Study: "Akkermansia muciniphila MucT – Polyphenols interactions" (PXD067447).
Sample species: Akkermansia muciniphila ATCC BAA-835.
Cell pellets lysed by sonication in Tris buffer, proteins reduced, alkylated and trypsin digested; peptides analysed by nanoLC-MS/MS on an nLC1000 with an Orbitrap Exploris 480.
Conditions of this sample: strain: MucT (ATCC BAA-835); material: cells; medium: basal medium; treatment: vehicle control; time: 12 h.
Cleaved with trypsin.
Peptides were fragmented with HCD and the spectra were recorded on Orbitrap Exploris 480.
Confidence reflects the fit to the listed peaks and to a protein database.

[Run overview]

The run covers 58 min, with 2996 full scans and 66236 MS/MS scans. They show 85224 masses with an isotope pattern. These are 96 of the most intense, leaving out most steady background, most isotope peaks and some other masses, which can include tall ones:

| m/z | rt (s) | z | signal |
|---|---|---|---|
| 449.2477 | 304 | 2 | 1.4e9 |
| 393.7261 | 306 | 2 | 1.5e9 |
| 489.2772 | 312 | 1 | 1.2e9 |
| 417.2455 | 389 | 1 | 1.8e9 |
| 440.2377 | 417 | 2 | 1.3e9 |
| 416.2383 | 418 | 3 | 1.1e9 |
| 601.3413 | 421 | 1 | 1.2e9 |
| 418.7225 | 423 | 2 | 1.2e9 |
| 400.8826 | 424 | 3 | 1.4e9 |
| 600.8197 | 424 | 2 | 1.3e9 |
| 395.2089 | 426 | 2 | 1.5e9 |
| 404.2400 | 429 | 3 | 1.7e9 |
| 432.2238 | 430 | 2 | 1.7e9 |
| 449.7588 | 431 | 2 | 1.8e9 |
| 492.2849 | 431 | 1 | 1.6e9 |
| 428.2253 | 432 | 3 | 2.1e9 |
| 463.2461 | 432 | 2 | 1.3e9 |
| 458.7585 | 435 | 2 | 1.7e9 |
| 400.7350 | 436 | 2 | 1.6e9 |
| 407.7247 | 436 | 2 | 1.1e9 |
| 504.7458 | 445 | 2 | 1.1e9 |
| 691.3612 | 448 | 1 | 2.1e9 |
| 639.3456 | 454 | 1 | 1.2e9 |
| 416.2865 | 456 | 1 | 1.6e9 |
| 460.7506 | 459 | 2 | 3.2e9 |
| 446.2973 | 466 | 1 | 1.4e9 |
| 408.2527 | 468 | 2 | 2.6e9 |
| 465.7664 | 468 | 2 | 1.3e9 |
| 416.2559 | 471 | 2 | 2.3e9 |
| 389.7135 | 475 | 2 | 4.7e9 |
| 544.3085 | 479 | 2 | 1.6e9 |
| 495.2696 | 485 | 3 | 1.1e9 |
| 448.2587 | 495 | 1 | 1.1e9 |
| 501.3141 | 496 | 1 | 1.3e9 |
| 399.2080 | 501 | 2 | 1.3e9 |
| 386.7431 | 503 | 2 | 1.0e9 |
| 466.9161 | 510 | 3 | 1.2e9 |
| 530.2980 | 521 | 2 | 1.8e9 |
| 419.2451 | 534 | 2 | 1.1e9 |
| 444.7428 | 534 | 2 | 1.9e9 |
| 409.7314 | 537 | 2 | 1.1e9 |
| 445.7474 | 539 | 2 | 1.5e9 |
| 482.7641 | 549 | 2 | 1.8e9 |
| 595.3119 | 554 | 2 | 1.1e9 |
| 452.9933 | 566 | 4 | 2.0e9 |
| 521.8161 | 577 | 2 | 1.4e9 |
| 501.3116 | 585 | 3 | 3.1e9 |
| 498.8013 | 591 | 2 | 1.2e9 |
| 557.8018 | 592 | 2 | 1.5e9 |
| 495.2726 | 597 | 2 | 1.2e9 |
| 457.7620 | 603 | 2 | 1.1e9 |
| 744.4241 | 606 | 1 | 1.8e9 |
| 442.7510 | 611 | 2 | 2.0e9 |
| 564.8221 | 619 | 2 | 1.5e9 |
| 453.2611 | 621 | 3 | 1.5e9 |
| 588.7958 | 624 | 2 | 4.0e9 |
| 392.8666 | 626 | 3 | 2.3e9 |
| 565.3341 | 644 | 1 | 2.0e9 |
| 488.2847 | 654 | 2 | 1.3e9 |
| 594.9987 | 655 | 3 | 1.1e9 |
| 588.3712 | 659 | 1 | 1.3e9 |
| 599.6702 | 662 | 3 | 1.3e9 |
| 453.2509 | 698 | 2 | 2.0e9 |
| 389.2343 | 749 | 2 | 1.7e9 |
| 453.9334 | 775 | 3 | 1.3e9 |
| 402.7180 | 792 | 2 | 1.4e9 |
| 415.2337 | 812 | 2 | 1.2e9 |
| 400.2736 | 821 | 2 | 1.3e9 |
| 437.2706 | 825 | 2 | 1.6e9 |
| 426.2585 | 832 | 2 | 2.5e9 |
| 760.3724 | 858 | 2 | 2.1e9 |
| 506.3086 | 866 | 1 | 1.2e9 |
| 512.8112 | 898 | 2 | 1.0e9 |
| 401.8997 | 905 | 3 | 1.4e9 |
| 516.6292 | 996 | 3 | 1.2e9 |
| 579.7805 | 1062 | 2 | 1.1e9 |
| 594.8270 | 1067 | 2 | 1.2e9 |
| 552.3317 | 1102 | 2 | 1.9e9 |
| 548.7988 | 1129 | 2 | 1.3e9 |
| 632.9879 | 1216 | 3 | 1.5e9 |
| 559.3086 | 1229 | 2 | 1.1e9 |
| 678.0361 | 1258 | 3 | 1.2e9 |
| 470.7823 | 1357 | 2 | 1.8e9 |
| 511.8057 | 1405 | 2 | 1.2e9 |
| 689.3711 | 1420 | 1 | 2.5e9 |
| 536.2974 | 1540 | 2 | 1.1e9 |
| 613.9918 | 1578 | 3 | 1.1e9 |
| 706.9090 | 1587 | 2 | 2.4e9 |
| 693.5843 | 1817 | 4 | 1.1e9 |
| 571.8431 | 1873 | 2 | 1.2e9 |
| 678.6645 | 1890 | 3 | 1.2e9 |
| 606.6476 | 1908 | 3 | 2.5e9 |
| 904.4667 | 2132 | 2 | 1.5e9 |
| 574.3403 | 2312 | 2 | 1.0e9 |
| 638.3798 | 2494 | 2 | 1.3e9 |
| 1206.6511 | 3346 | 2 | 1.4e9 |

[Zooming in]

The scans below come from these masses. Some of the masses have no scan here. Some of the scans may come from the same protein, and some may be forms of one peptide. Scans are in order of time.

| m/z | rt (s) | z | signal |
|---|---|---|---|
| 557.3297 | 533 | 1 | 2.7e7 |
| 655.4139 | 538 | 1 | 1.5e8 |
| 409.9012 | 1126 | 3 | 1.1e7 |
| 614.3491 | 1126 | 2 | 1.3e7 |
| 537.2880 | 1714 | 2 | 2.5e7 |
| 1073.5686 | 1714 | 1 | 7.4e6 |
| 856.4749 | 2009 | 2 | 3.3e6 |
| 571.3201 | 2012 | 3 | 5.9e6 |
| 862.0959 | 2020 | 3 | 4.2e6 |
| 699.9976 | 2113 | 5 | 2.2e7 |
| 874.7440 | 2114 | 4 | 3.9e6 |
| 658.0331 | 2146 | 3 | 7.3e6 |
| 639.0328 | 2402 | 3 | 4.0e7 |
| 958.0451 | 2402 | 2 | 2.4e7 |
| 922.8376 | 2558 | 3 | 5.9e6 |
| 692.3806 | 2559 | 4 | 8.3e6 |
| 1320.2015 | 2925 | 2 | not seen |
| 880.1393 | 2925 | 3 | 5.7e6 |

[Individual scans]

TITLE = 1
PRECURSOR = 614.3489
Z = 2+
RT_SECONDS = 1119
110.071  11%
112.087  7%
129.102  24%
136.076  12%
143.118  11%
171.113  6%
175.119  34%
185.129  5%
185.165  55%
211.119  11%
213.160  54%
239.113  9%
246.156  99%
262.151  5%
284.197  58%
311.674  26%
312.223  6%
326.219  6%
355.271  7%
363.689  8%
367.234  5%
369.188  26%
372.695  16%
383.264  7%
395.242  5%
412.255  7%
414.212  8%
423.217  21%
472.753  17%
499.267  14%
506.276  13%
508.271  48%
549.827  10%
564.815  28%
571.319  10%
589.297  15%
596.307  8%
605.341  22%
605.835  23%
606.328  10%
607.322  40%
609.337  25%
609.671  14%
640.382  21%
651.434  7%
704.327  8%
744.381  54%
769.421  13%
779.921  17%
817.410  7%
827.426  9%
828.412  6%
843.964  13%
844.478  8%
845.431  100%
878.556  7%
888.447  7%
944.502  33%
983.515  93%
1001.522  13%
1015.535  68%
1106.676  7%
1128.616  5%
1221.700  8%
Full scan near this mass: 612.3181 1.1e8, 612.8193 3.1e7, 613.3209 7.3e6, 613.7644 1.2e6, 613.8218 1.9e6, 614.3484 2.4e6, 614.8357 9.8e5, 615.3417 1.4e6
Leading candidate: VLAVTHTMISR
Confidence in the match: secure, 99%
Peaks accounted for:
110.071	immonium H
112.087	immonium R-17
143.118	int(AV-28)
171.113	int(AV)
175.119	y1
185.129	int(LA)
185.165	a2
211.119	int(TH-28)
213.160	b2
239.113	int(TH)
262.151	y2
284.197	b3
355.271	a4
363.689	y6-18^2
372.695	y6^2
383.264	b4
414.212	y7-18^2
423.217	y7^2
472.753	y8^2
499.267	y9-18^2
506.276	y4
508.271	y9^2
564.815	y10^2
605.341	p-18^2
605.835	p-17^2
607.322	y5
744.381	y6
827.426	y7-18
845.431	y7
944.502	y8
1015.535	y9
1128.616	y10

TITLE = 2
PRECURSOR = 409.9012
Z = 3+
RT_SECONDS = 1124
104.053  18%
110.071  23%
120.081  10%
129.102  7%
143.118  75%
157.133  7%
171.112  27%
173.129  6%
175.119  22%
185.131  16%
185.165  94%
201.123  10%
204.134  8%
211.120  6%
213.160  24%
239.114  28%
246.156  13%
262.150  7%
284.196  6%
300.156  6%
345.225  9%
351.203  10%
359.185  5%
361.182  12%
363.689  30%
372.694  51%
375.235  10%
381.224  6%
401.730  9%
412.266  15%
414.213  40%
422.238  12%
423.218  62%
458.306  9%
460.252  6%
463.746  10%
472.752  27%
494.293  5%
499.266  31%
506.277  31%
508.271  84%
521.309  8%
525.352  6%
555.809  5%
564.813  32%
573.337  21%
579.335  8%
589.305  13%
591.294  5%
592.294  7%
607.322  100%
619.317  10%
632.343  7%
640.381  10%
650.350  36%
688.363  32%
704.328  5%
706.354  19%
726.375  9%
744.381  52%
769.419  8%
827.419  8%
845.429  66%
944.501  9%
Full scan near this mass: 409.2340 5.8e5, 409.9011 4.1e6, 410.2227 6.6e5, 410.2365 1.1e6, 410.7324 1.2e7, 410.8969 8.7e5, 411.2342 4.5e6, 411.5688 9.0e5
The same neutral mass as scan 1, at another charge and at about the same time. The peaks in common include scan 1's y6, y6^2, y7, y7^2, y8, y8^2, y9^2 and y10^2.
Leading candidate: VLAVTHTMISR
Confidence in the match: secure, 99%
Peaks accounted for:
104.053	immonium M
110.071	immonium H
173.129	int(VT-28)
175.119	y1
185.165	a2
201.123	int(VT)
211.120	int(TH-28)
213.160	b2
239.114	int(TH)
262.150	y2
284.196	b3
363.689	y6-18^2
372.694	y6^2
375.235	y3
414.213	y7-18^2
423.218	y7^2
463.746	y8-18^2
472.752	y8^2
499.266	y9-18^2
506.277	y4
508.271	y9^2
555.809	y10-18^2
564.813	y10^2
607.322	y5
726.375	y6-18
744.381	y6
827.419	y7-18
845.429	y7
944.501	y8
Further peaks fit a co-eluting peptide: AVEVAFGK, 2+, precursor 410.73. Ions: b2 171.112, y2 204.134, b3 300.156, y3 351.203, y4 422.238, y5 521.309, y6 650.350

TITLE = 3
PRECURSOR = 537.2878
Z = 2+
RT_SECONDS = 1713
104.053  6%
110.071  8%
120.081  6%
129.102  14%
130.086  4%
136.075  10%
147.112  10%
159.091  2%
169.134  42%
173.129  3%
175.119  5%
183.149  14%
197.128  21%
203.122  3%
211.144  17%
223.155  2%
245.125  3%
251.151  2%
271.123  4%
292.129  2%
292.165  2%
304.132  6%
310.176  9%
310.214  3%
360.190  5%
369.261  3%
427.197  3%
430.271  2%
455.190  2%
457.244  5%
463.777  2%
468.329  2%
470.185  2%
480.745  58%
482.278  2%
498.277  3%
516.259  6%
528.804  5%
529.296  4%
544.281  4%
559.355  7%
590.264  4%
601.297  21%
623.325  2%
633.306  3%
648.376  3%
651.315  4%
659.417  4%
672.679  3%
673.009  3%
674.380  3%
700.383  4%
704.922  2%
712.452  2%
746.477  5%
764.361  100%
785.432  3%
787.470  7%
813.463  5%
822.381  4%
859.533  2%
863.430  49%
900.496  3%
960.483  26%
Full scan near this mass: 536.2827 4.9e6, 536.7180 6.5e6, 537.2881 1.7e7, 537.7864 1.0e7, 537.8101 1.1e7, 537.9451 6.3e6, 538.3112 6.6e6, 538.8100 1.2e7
Leading candidate: LPVYGSFYK
Confidence in the match: secure, 99%
Peaks accounted for:
120.081	immonium F
129.102	y1-18
130.086	y1-17
136.075	immonium Y
147.112	y1
169.134	int(PV-28)
183.149	a2
197.128	int(PV)
211.144	b2
292.129	int(GSF)
292.165	y2-18
310.176	y2
310.214	b3
360.190	int(PVY)
455.190	int(YGSF)
457.244	y3
480.745	y8^2
544.281	y4
601.297	y5
651.315	int(PVYGSF)
764.361	y6
863.430	y7
960.483	y8

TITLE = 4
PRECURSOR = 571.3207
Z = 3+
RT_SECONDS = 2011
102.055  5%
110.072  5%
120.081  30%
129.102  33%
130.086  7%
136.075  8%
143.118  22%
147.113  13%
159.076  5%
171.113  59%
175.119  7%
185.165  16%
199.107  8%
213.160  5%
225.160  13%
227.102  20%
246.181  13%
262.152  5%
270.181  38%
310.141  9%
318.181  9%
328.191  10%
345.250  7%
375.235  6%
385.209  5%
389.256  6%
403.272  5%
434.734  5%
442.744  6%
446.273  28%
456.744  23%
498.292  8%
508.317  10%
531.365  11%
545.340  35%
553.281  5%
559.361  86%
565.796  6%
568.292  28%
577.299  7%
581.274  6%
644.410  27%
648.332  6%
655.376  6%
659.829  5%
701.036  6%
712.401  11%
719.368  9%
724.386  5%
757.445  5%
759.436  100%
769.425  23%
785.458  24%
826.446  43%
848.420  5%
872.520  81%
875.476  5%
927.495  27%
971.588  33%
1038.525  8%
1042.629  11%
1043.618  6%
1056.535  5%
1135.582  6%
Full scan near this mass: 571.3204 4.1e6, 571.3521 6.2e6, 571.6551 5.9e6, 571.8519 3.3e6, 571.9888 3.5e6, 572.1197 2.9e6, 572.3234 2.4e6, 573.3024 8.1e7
Leading candidate: KFLGLPETGGGFYVVK
Confidence in the match: secure, 99%
Peaks accounted for:
102.055	immonium E
120.081	immonium F
129.102	y1-18
130.086	y1-17
136.075	immonium Y
147.113	y1
246.181	y2
318.181	int(FLG)
328.191	y5^2
345.250	y3
389.256	b3
446.273	b4
508.317	y4
531.365	a5
559.361	b5
568.292	y11-18^2
577.299	y11^2
655.376	y5
712.401	y6
769.425	y7
785.458	b7
826.446	y8
927.495	y9
1038.525	y10-18
1056.535	y10
1135.582	y11-18
Further peaks fit a co-eluting peptide: VAVIDVVALSR, 2+, precursor 571.35. Ions: b2 171.113, y1 175.119, y2 262.152, b3 270.181, y3 375.235, b5 498.292, y5 545.340, y6 644.410, y7 759.436, y8 872.520, y9 971.588, y10 1042.629

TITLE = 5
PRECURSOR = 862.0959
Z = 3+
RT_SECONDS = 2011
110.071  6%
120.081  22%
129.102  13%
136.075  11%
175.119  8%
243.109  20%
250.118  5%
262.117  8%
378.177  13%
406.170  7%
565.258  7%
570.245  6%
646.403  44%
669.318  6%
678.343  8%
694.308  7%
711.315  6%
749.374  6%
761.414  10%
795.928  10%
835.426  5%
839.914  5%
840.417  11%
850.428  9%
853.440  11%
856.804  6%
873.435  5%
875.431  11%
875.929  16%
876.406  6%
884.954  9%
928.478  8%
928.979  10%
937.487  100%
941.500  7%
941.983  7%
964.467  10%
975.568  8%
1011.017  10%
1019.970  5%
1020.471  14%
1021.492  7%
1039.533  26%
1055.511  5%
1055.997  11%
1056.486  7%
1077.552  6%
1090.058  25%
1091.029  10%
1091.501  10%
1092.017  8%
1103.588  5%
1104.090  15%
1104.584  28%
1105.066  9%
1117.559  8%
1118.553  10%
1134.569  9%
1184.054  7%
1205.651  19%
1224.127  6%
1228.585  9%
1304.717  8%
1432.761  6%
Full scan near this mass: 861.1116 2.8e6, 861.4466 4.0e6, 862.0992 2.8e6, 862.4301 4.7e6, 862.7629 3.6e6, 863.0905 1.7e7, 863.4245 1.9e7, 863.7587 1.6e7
Leading candidate: AGNYTGFPADGTQVTELTDPVFRK
Confidence in the match: secure, 99%
Peaks accounted for:
120.081	immonium F
129.102	y1-18
136.075	immonium Y
243.109	b3
378.177	a4
406.170	b4
646.403	y5
711.315	b7
795.928	y14^2
853.440	y15^2
928.478	y17-18^2
928.979	y17-17^2
937.487	y17^2
975.568	y8
1011.017	y18^2
1039.533	y19^2
1090.058	y20^2
1205.651	y10
1304.717	y11
1432.761	y12

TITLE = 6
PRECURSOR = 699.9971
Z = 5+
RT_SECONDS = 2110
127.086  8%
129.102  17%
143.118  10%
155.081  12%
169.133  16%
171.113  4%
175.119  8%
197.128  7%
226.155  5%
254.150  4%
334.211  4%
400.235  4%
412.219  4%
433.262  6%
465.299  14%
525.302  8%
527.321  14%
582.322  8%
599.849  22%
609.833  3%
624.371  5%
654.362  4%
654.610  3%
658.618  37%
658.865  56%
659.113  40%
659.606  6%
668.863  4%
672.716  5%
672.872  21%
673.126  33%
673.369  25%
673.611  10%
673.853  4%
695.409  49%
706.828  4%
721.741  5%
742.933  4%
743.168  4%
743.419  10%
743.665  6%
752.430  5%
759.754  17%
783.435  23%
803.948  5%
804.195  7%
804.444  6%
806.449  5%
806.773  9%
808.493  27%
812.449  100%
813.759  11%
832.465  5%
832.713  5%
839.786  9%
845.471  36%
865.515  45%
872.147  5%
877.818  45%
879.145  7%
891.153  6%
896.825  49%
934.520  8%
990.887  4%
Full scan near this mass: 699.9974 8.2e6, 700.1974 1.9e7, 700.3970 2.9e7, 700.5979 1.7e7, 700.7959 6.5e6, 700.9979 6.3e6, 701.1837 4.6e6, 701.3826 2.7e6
Leading candidate: GLIKDPALGPVSANFLFRDSAKPGDTITLGIRR
Confidence in the match: secure, 99%
Peaks accounted for:
127.086	int(GP-28)
143.118	a2
155.081	int(GP)
169.133	int(PV-28)
171.113	b2
175.119	y1
197.128	int(PV)
226.155	int(KP)
254.150	int(GPV)
400.235	y11^3
412.219	int(KDPA)
433.262	b9^2
465.299	y8^2
527.321	b5
599.849	y11^2
624.371	b6
658.865	b14-17^2
672.716	y18^3
695.409	b7
721.741	y19^3
742.933	y14^2
759.754	y20^3
783.435	y21^3
808.493	b8
812.449	y22^3
845.471	y23^3
865.515	b9
877.818	y24^3
896.825	y25^3
934.520	y26^3

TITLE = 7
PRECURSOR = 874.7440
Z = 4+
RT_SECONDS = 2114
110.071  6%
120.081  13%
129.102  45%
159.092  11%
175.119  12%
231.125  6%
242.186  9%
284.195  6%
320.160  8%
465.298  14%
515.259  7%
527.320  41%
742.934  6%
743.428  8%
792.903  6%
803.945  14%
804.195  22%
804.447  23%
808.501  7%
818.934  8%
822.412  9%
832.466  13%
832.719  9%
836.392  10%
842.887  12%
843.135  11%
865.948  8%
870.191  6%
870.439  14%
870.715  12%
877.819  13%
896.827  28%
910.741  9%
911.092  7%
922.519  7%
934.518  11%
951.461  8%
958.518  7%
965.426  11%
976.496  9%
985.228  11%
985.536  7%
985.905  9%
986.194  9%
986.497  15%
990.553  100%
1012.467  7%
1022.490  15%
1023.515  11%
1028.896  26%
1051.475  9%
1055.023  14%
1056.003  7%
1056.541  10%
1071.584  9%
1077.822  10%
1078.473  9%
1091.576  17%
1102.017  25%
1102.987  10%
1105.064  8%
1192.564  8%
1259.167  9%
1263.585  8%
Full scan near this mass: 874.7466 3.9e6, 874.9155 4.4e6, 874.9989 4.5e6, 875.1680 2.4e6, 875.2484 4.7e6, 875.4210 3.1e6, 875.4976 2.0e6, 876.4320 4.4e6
Same neutral mass as scan 6, at another charge and at about the same time. Recurring here: scan 6's b5, b8, y1, y8^2, y14^2, y24^3, y25^3 and y26^3.
Leading candidate: GLIKDPALGPVSANFLFRDSAKPGDTITLGIRR
Confidence in the match: probable, 90%
Peaks accounted for:
120.081	immonium F
175.119	y1
284.195	b3
465.298	y8^2
527.320	b5
742.934	y14^2
743.428	y14^2 iso1
803.945	y30^4
804.195	y30^4 iso1
804.447	y30^4 iso2
808.501	b8
877.819	y24^3
896.827	y25^3
934.518	y26^3
990.553	y28^3
1028.896	y29^3
1071.584	y30^3
1259.167	y23-17^2

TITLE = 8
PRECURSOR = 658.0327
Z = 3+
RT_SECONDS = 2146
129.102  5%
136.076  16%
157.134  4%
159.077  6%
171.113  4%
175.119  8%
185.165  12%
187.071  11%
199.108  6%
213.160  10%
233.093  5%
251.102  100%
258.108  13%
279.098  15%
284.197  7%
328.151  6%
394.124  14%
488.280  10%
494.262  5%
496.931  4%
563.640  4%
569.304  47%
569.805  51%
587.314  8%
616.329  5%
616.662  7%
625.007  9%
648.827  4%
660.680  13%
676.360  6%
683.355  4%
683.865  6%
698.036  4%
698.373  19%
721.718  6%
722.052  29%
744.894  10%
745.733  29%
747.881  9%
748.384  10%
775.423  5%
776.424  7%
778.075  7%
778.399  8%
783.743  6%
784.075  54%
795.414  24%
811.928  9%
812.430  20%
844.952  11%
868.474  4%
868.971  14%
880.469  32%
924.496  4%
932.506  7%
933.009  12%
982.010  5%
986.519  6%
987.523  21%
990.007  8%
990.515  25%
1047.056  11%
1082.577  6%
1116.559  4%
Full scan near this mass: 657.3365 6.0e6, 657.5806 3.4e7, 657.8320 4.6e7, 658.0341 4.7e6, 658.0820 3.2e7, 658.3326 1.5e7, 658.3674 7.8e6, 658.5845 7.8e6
Relative to scan 1, the neutral mass is about 744.39 Da heavier. Recurring here: scan 1's b2, b3 and y1. Moved by the same mass, divided by the ion's charge: scan 1's y6^2 to 744.894 (y12^2 here), y7^2 to 795.414 (y13^2 here), y8^2 to 844.952 (y14^2 here), y9^2 to 880.469 (y15^2 here).
Leading candidate: VLAVTHTMISRFLEQAR
Confidence in the match: probable, 90%
Peaks accounted for:
175.119	y1
185.165	a2
213.160	b2
284.197	b3
587.314	y15^3
625.007	y16^3
676.360	y11^2
744.894	y12^2
795.414	y13^2
844.952	y14^2
880.469	y15^2

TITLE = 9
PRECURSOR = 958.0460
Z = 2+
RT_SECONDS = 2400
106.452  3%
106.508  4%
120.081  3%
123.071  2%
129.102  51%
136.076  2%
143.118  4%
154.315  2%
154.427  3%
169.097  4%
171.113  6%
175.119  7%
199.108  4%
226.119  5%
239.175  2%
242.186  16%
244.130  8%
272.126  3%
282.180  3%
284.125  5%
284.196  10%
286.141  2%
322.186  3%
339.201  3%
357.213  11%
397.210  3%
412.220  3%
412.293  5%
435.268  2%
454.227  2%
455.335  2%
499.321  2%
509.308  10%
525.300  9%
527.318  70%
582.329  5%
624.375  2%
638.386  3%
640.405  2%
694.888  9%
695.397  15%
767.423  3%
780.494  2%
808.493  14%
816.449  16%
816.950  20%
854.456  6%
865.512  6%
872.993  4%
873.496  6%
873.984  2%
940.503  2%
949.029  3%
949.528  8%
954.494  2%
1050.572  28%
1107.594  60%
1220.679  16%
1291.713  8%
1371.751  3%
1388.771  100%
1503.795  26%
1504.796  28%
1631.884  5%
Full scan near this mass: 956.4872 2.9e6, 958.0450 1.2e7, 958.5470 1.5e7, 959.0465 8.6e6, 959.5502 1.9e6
Compared with scan 7, the neutral mass is about 1580.87 Da lighter. Recurring here: that scan's b3, b5, b8 and y1.
Leading candidate: GLIKDPALGPVSANFLFR
Confidence in the match: secure, 99%
Peaks accounted for:
120.081	immonium F
143.118	a2
169.097	int(PA)
171.113	b2
175.119	y1
242.186	int(IK)
244.130	int(KD)
282.180	int(PAL)
284.125	int(DPA)
284.196	b3
322.186	y2
339.201	int(PALG)
357.213	int(IKD)
397.210	int(DPAL)
412.220	int(KDPA)
412.293	b4
435.268	y3
499.321	a5
509.308	b5-18
527.318	b5
624.375	b6
694.888	y13^2
767.423	y6
780.494	a8
808.493	b8
816.449	y15^2
816.950	y15^2 iso1
854.456	y7
865.512	b9
872.993	y16^2
873.496	y16^2 iso1
949.029	p-18^2
949.528	p-17^2
1050.572	y9
1107.594	y10
1220.679	y11
1291.713	y12
1371.751	y13-17
1388.771	y13
1503.795	y14
1504.796	y14 iso1
1631.884	y15

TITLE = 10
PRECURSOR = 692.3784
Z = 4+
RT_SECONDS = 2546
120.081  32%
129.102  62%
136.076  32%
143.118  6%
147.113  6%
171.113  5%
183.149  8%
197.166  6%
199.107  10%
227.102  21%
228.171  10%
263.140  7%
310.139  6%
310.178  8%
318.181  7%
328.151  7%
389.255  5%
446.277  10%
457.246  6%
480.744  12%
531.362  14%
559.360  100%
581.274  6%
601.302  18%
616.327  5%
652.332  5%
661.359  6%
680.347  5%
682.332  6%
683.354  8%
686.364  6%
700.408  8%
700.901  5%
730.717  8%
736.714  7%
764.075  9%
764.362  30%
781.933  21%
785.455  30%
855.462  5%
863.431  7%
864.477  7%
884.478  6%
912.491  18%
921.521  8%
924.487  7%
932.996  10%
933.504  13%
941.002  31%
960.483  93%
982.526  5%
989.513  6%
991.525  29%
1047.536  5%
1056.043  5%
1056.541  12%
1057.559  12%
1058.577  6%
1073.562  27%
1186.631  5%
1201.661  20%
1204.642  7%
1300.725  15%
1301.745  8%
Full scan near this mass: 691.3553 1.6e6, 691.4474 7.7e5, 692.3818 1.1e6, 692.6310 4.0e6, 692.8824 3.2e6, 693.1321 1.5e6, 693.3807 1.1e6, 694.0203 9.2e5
Compared with scan 4, the neutral mass is about 1054.54 Da heavier. Shared peaks include that scan's b3, b4, b5, b7 and y1. Shifted by that mass, divided by the ion's charge: scan 4's y2 to 1300.725 (y11 here), y5^2 to 855.462 (y14^2 here).
Leading candidate: KFLGLPETGGGFYVVKLPVYGSFYK
Confidence in the match: secure, 99%
Peaks accounted for:
120.081	immonium F
129.102	y1-18
136.076	immonium Y
143.118	int(LG-28)
147.113	y1
171.113	int(LG)
199.107	int(PE-28)
227.102	int(PE)
228.171	int(VK)
263.140	int(YV)
310.139	int(PET-18)
310.178	y2
318.181	int(FLG)
328.151	int(PET)
389.255	b3
446.277	b4
457.246	y3
480.744	y8^2
531.362	a5
559.360	b5
601.302	y5
661.359	y18^3
700.408	y12^2
736.714	y20^3
764.362	y6
781.933	y13^2
785.455	b7
855.462	y14^2
863.431	y7
912.491	y16^2
941.002	y17^2
960.483	y8
982.526	b10-18
991.525	y18^2
1047.536	y19-17^2
1056.043	y19^2
1056.541	y9-17
1057.559	b11
1073.562	y9
1186.631	b12-18
1201.661	y10
1204.642	b12
1300.725	y11

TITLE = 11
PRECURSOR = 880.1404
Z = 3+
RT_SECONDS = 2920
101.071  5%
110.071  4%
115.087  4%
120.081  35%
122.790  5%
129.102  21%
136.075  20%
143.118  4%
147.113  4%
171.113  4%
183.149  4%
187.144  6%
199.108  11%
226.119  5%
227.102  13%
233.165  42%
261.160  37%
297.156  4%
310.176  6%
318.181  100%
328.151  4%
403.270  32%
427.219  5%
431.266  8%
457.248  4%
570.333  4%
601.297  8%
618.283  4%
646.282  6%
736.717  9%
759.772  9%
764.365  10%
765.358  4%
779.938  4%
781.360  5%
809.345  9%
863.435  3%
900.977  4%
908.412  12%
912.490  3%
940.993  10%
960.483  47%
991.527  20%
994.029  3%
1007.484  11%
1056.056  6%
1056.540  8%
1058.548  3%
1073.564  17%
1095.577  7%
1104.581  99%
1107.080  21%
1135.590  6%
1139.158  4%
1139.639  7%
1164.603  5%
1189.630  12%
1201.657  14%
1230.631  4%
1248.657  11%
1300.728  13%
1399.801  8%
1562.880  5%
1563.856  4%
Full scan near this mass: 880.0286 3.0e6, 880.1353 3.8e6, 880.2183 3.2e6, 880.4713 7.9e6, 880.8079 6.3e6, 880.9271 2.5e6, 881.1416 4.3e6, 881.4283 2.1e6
Against scan 10, this peptide measures about 128.09 Da lighter. Recurring here: scan 10's y8, y9, y10, y11, y16^2, y17^2, y18^2 and y19^2. Moved by the same mass: that scan's b5 to 431.266 (b4 here).
Leading candidate: FLGLPETGGGFYVVKLPVYGSFYK
Confidence in the match: secure, 99%
Peaks accounted for:
120.081	immonium F
129.102	y1-18
136.075	immonium Y
143.118	int(LG-28)
147.113	y1
171.113	int(LG)
199.108	int(PE-28)
227.102	int(PE)
233.165	a2
261.160	b2
310.176	y2
318.181	b3
328.151	int(PET)
403.270	a4
431.266	b4
457.248	y3
601.297	y5
764.365	y6
863.435	y7
912.490	y16^2
940.993	y17^2
960.483	y8
991.527	y18^2
1056.056	y19^2
1056.540	y9-17
1058.548	b11-18
1073.564	y9
1095.577	y20-18^2
1104.581	y20^2
1189.630	y22^2
1201.657	y10
1300.728	y11
1399.801	y12
1562.880	y13

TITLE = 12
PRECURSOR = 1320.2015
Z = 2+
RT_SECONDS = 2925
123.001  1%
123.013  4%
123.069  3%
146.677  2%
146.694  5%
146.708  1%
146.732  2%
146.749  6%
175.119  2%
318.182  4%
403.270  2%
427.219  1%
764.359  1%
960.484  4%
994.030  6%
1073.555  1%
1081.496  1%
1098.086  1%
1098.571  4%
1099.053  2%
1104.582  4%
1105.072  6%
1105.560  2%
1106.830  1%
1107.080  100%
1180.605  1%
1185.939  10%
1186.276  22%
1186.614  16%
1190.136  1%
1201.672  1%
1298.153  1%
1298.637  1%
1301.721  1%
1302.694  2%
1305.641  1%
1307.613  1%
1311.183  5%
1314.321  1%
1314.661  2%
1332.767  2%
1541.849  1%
Leading candidate: FLGLPETGGGFYVVKLPVYGSFYK at M+1
Confidence in the match: probable, 90%
Peaks accounted for:
318.182	b3
764.359	y6
960.484	y8
1073.555	y9
1104.582	y20^2
1180.605	y22-18^2
1201.672	y10
1311.183	p-17^2

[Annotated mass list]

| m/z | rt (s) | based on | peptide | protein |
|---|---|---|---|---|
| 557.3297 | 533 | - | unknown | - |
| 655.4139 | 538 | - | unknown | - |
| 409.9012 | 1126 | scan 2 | VLAVTHTMISR | Trypsin-like protein serine protease typically periplasmic contain C-terminal PDZ domain-like protein (B2UPX2) |
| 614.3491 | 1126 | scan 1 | VLAVTHTMISR | Trypsin-like protein serine protease typically periplasmic contain C-terminal PDZ domain-like protein (B2UPX2) |
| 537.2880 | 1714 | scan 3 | LPVYGSFYK | Trypsin-like protein serine protease typically periplasmic contain C-terminal PDZ domain-like protein (B2UPX2) |
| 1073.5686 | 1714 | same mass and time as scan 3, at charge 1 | LPVYGSFYK | Trypsin-like protein serine protease typically periplasmic contain C-terminal PDZ domain-like protein (B2UPX2) |
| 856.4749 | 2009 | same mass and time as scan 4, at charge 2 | KFLGLPETGGGFYVVK | Trypsin-like protein serine protease typically periplasmic contain C-terminal PDZ domain-like protein (B2UPX2) |
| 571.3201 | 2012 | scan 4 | KFLGLPETGGGFYVVK | Trypsin-like protein serine protease typically periplasmic contain C-terminal PDZ domain-like protein (B2UPX2) |
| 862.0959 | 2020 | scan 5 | AGNYTGFPADGTQVTELTDPVFRK | Trypsin-like protein serine protease typically periplasmic contain C-terminal PDZ domain-like protein (B2UPX2) |
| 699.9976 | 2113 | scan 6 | GLIKDPALGPVSANFLFRDSAKPGDTITLGIRR | Trypsin-like protein serine protease typically periplasmic contain C-terminal PDZ domain-like protein (B2UPX2) |
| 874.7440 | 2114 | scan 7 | GLIKDPALGPVSANFLFRDSAKPGDTITLGIRR | Trypsin-like protein serine protease typically periplasmic contain C-terminal PDZ domain-like protein (B2UPX2) |
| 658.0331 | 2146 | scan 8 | VLAVTHTMISRFLEQAR | Trypsin-like protein serine protease typically periplasmic contain C-terminal PDZ domain-like protein (B2UPX2) |
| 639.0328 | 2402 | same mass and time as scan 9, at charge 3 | GLIKDPALGPVSANFLFR | Trypsin-like protein serine protease typically periplasmic contain C-terminal PDZ domain-like protein (B2UPX2) |
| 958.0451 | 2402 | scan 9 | GLIKDPALGPVSANFLFR | Trypsin-like protein serine protease typically periplasmic contain C-terminal PDZ domain-like protein (B2UPX2) |
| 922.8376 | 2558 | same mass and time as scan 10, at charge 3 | KFLGLPETGGGFYVVKLPVYGSFYK | Trypsin-like protein serine protease typically periplasmic contain C-terminal PDZ domain-like protein (B2UPX2) |
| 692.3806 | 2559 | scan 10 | KFLGLPETGGGFYVVKLPVYGSFYK | Trypsin-like protein serine protease typically periplasmic contain C-terminal PDZ domain-like protein (B2UPX2) |
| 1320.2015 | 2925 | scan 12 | FLGLPETGGGFYVVKLPVYGSFYK at M+1 | Trypsin-like protein serine protease typically periplasmic contain C-terminal PDZ domain-like protein (B2UPX2) |
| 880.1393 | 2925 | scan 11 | FLGLPETGGGFYVVKLPVYGSFYK | Trypsin-like protein serine protease typically periplasmic contain C-terminal PDZ domain-like protein (B2UPX2) |

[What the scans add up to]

- Scans 1, 2, 3, 4, 5, 6, 7, 8, 9, 10, 11 and 12: 9 peptides of Trypsin-like protein serine protease typically periplasmic contain C-terminal PDZ domain-like protein (Amuc_0670, B2UPX2). These scans cover residues 237-301 and 322-354 of its 526 residues.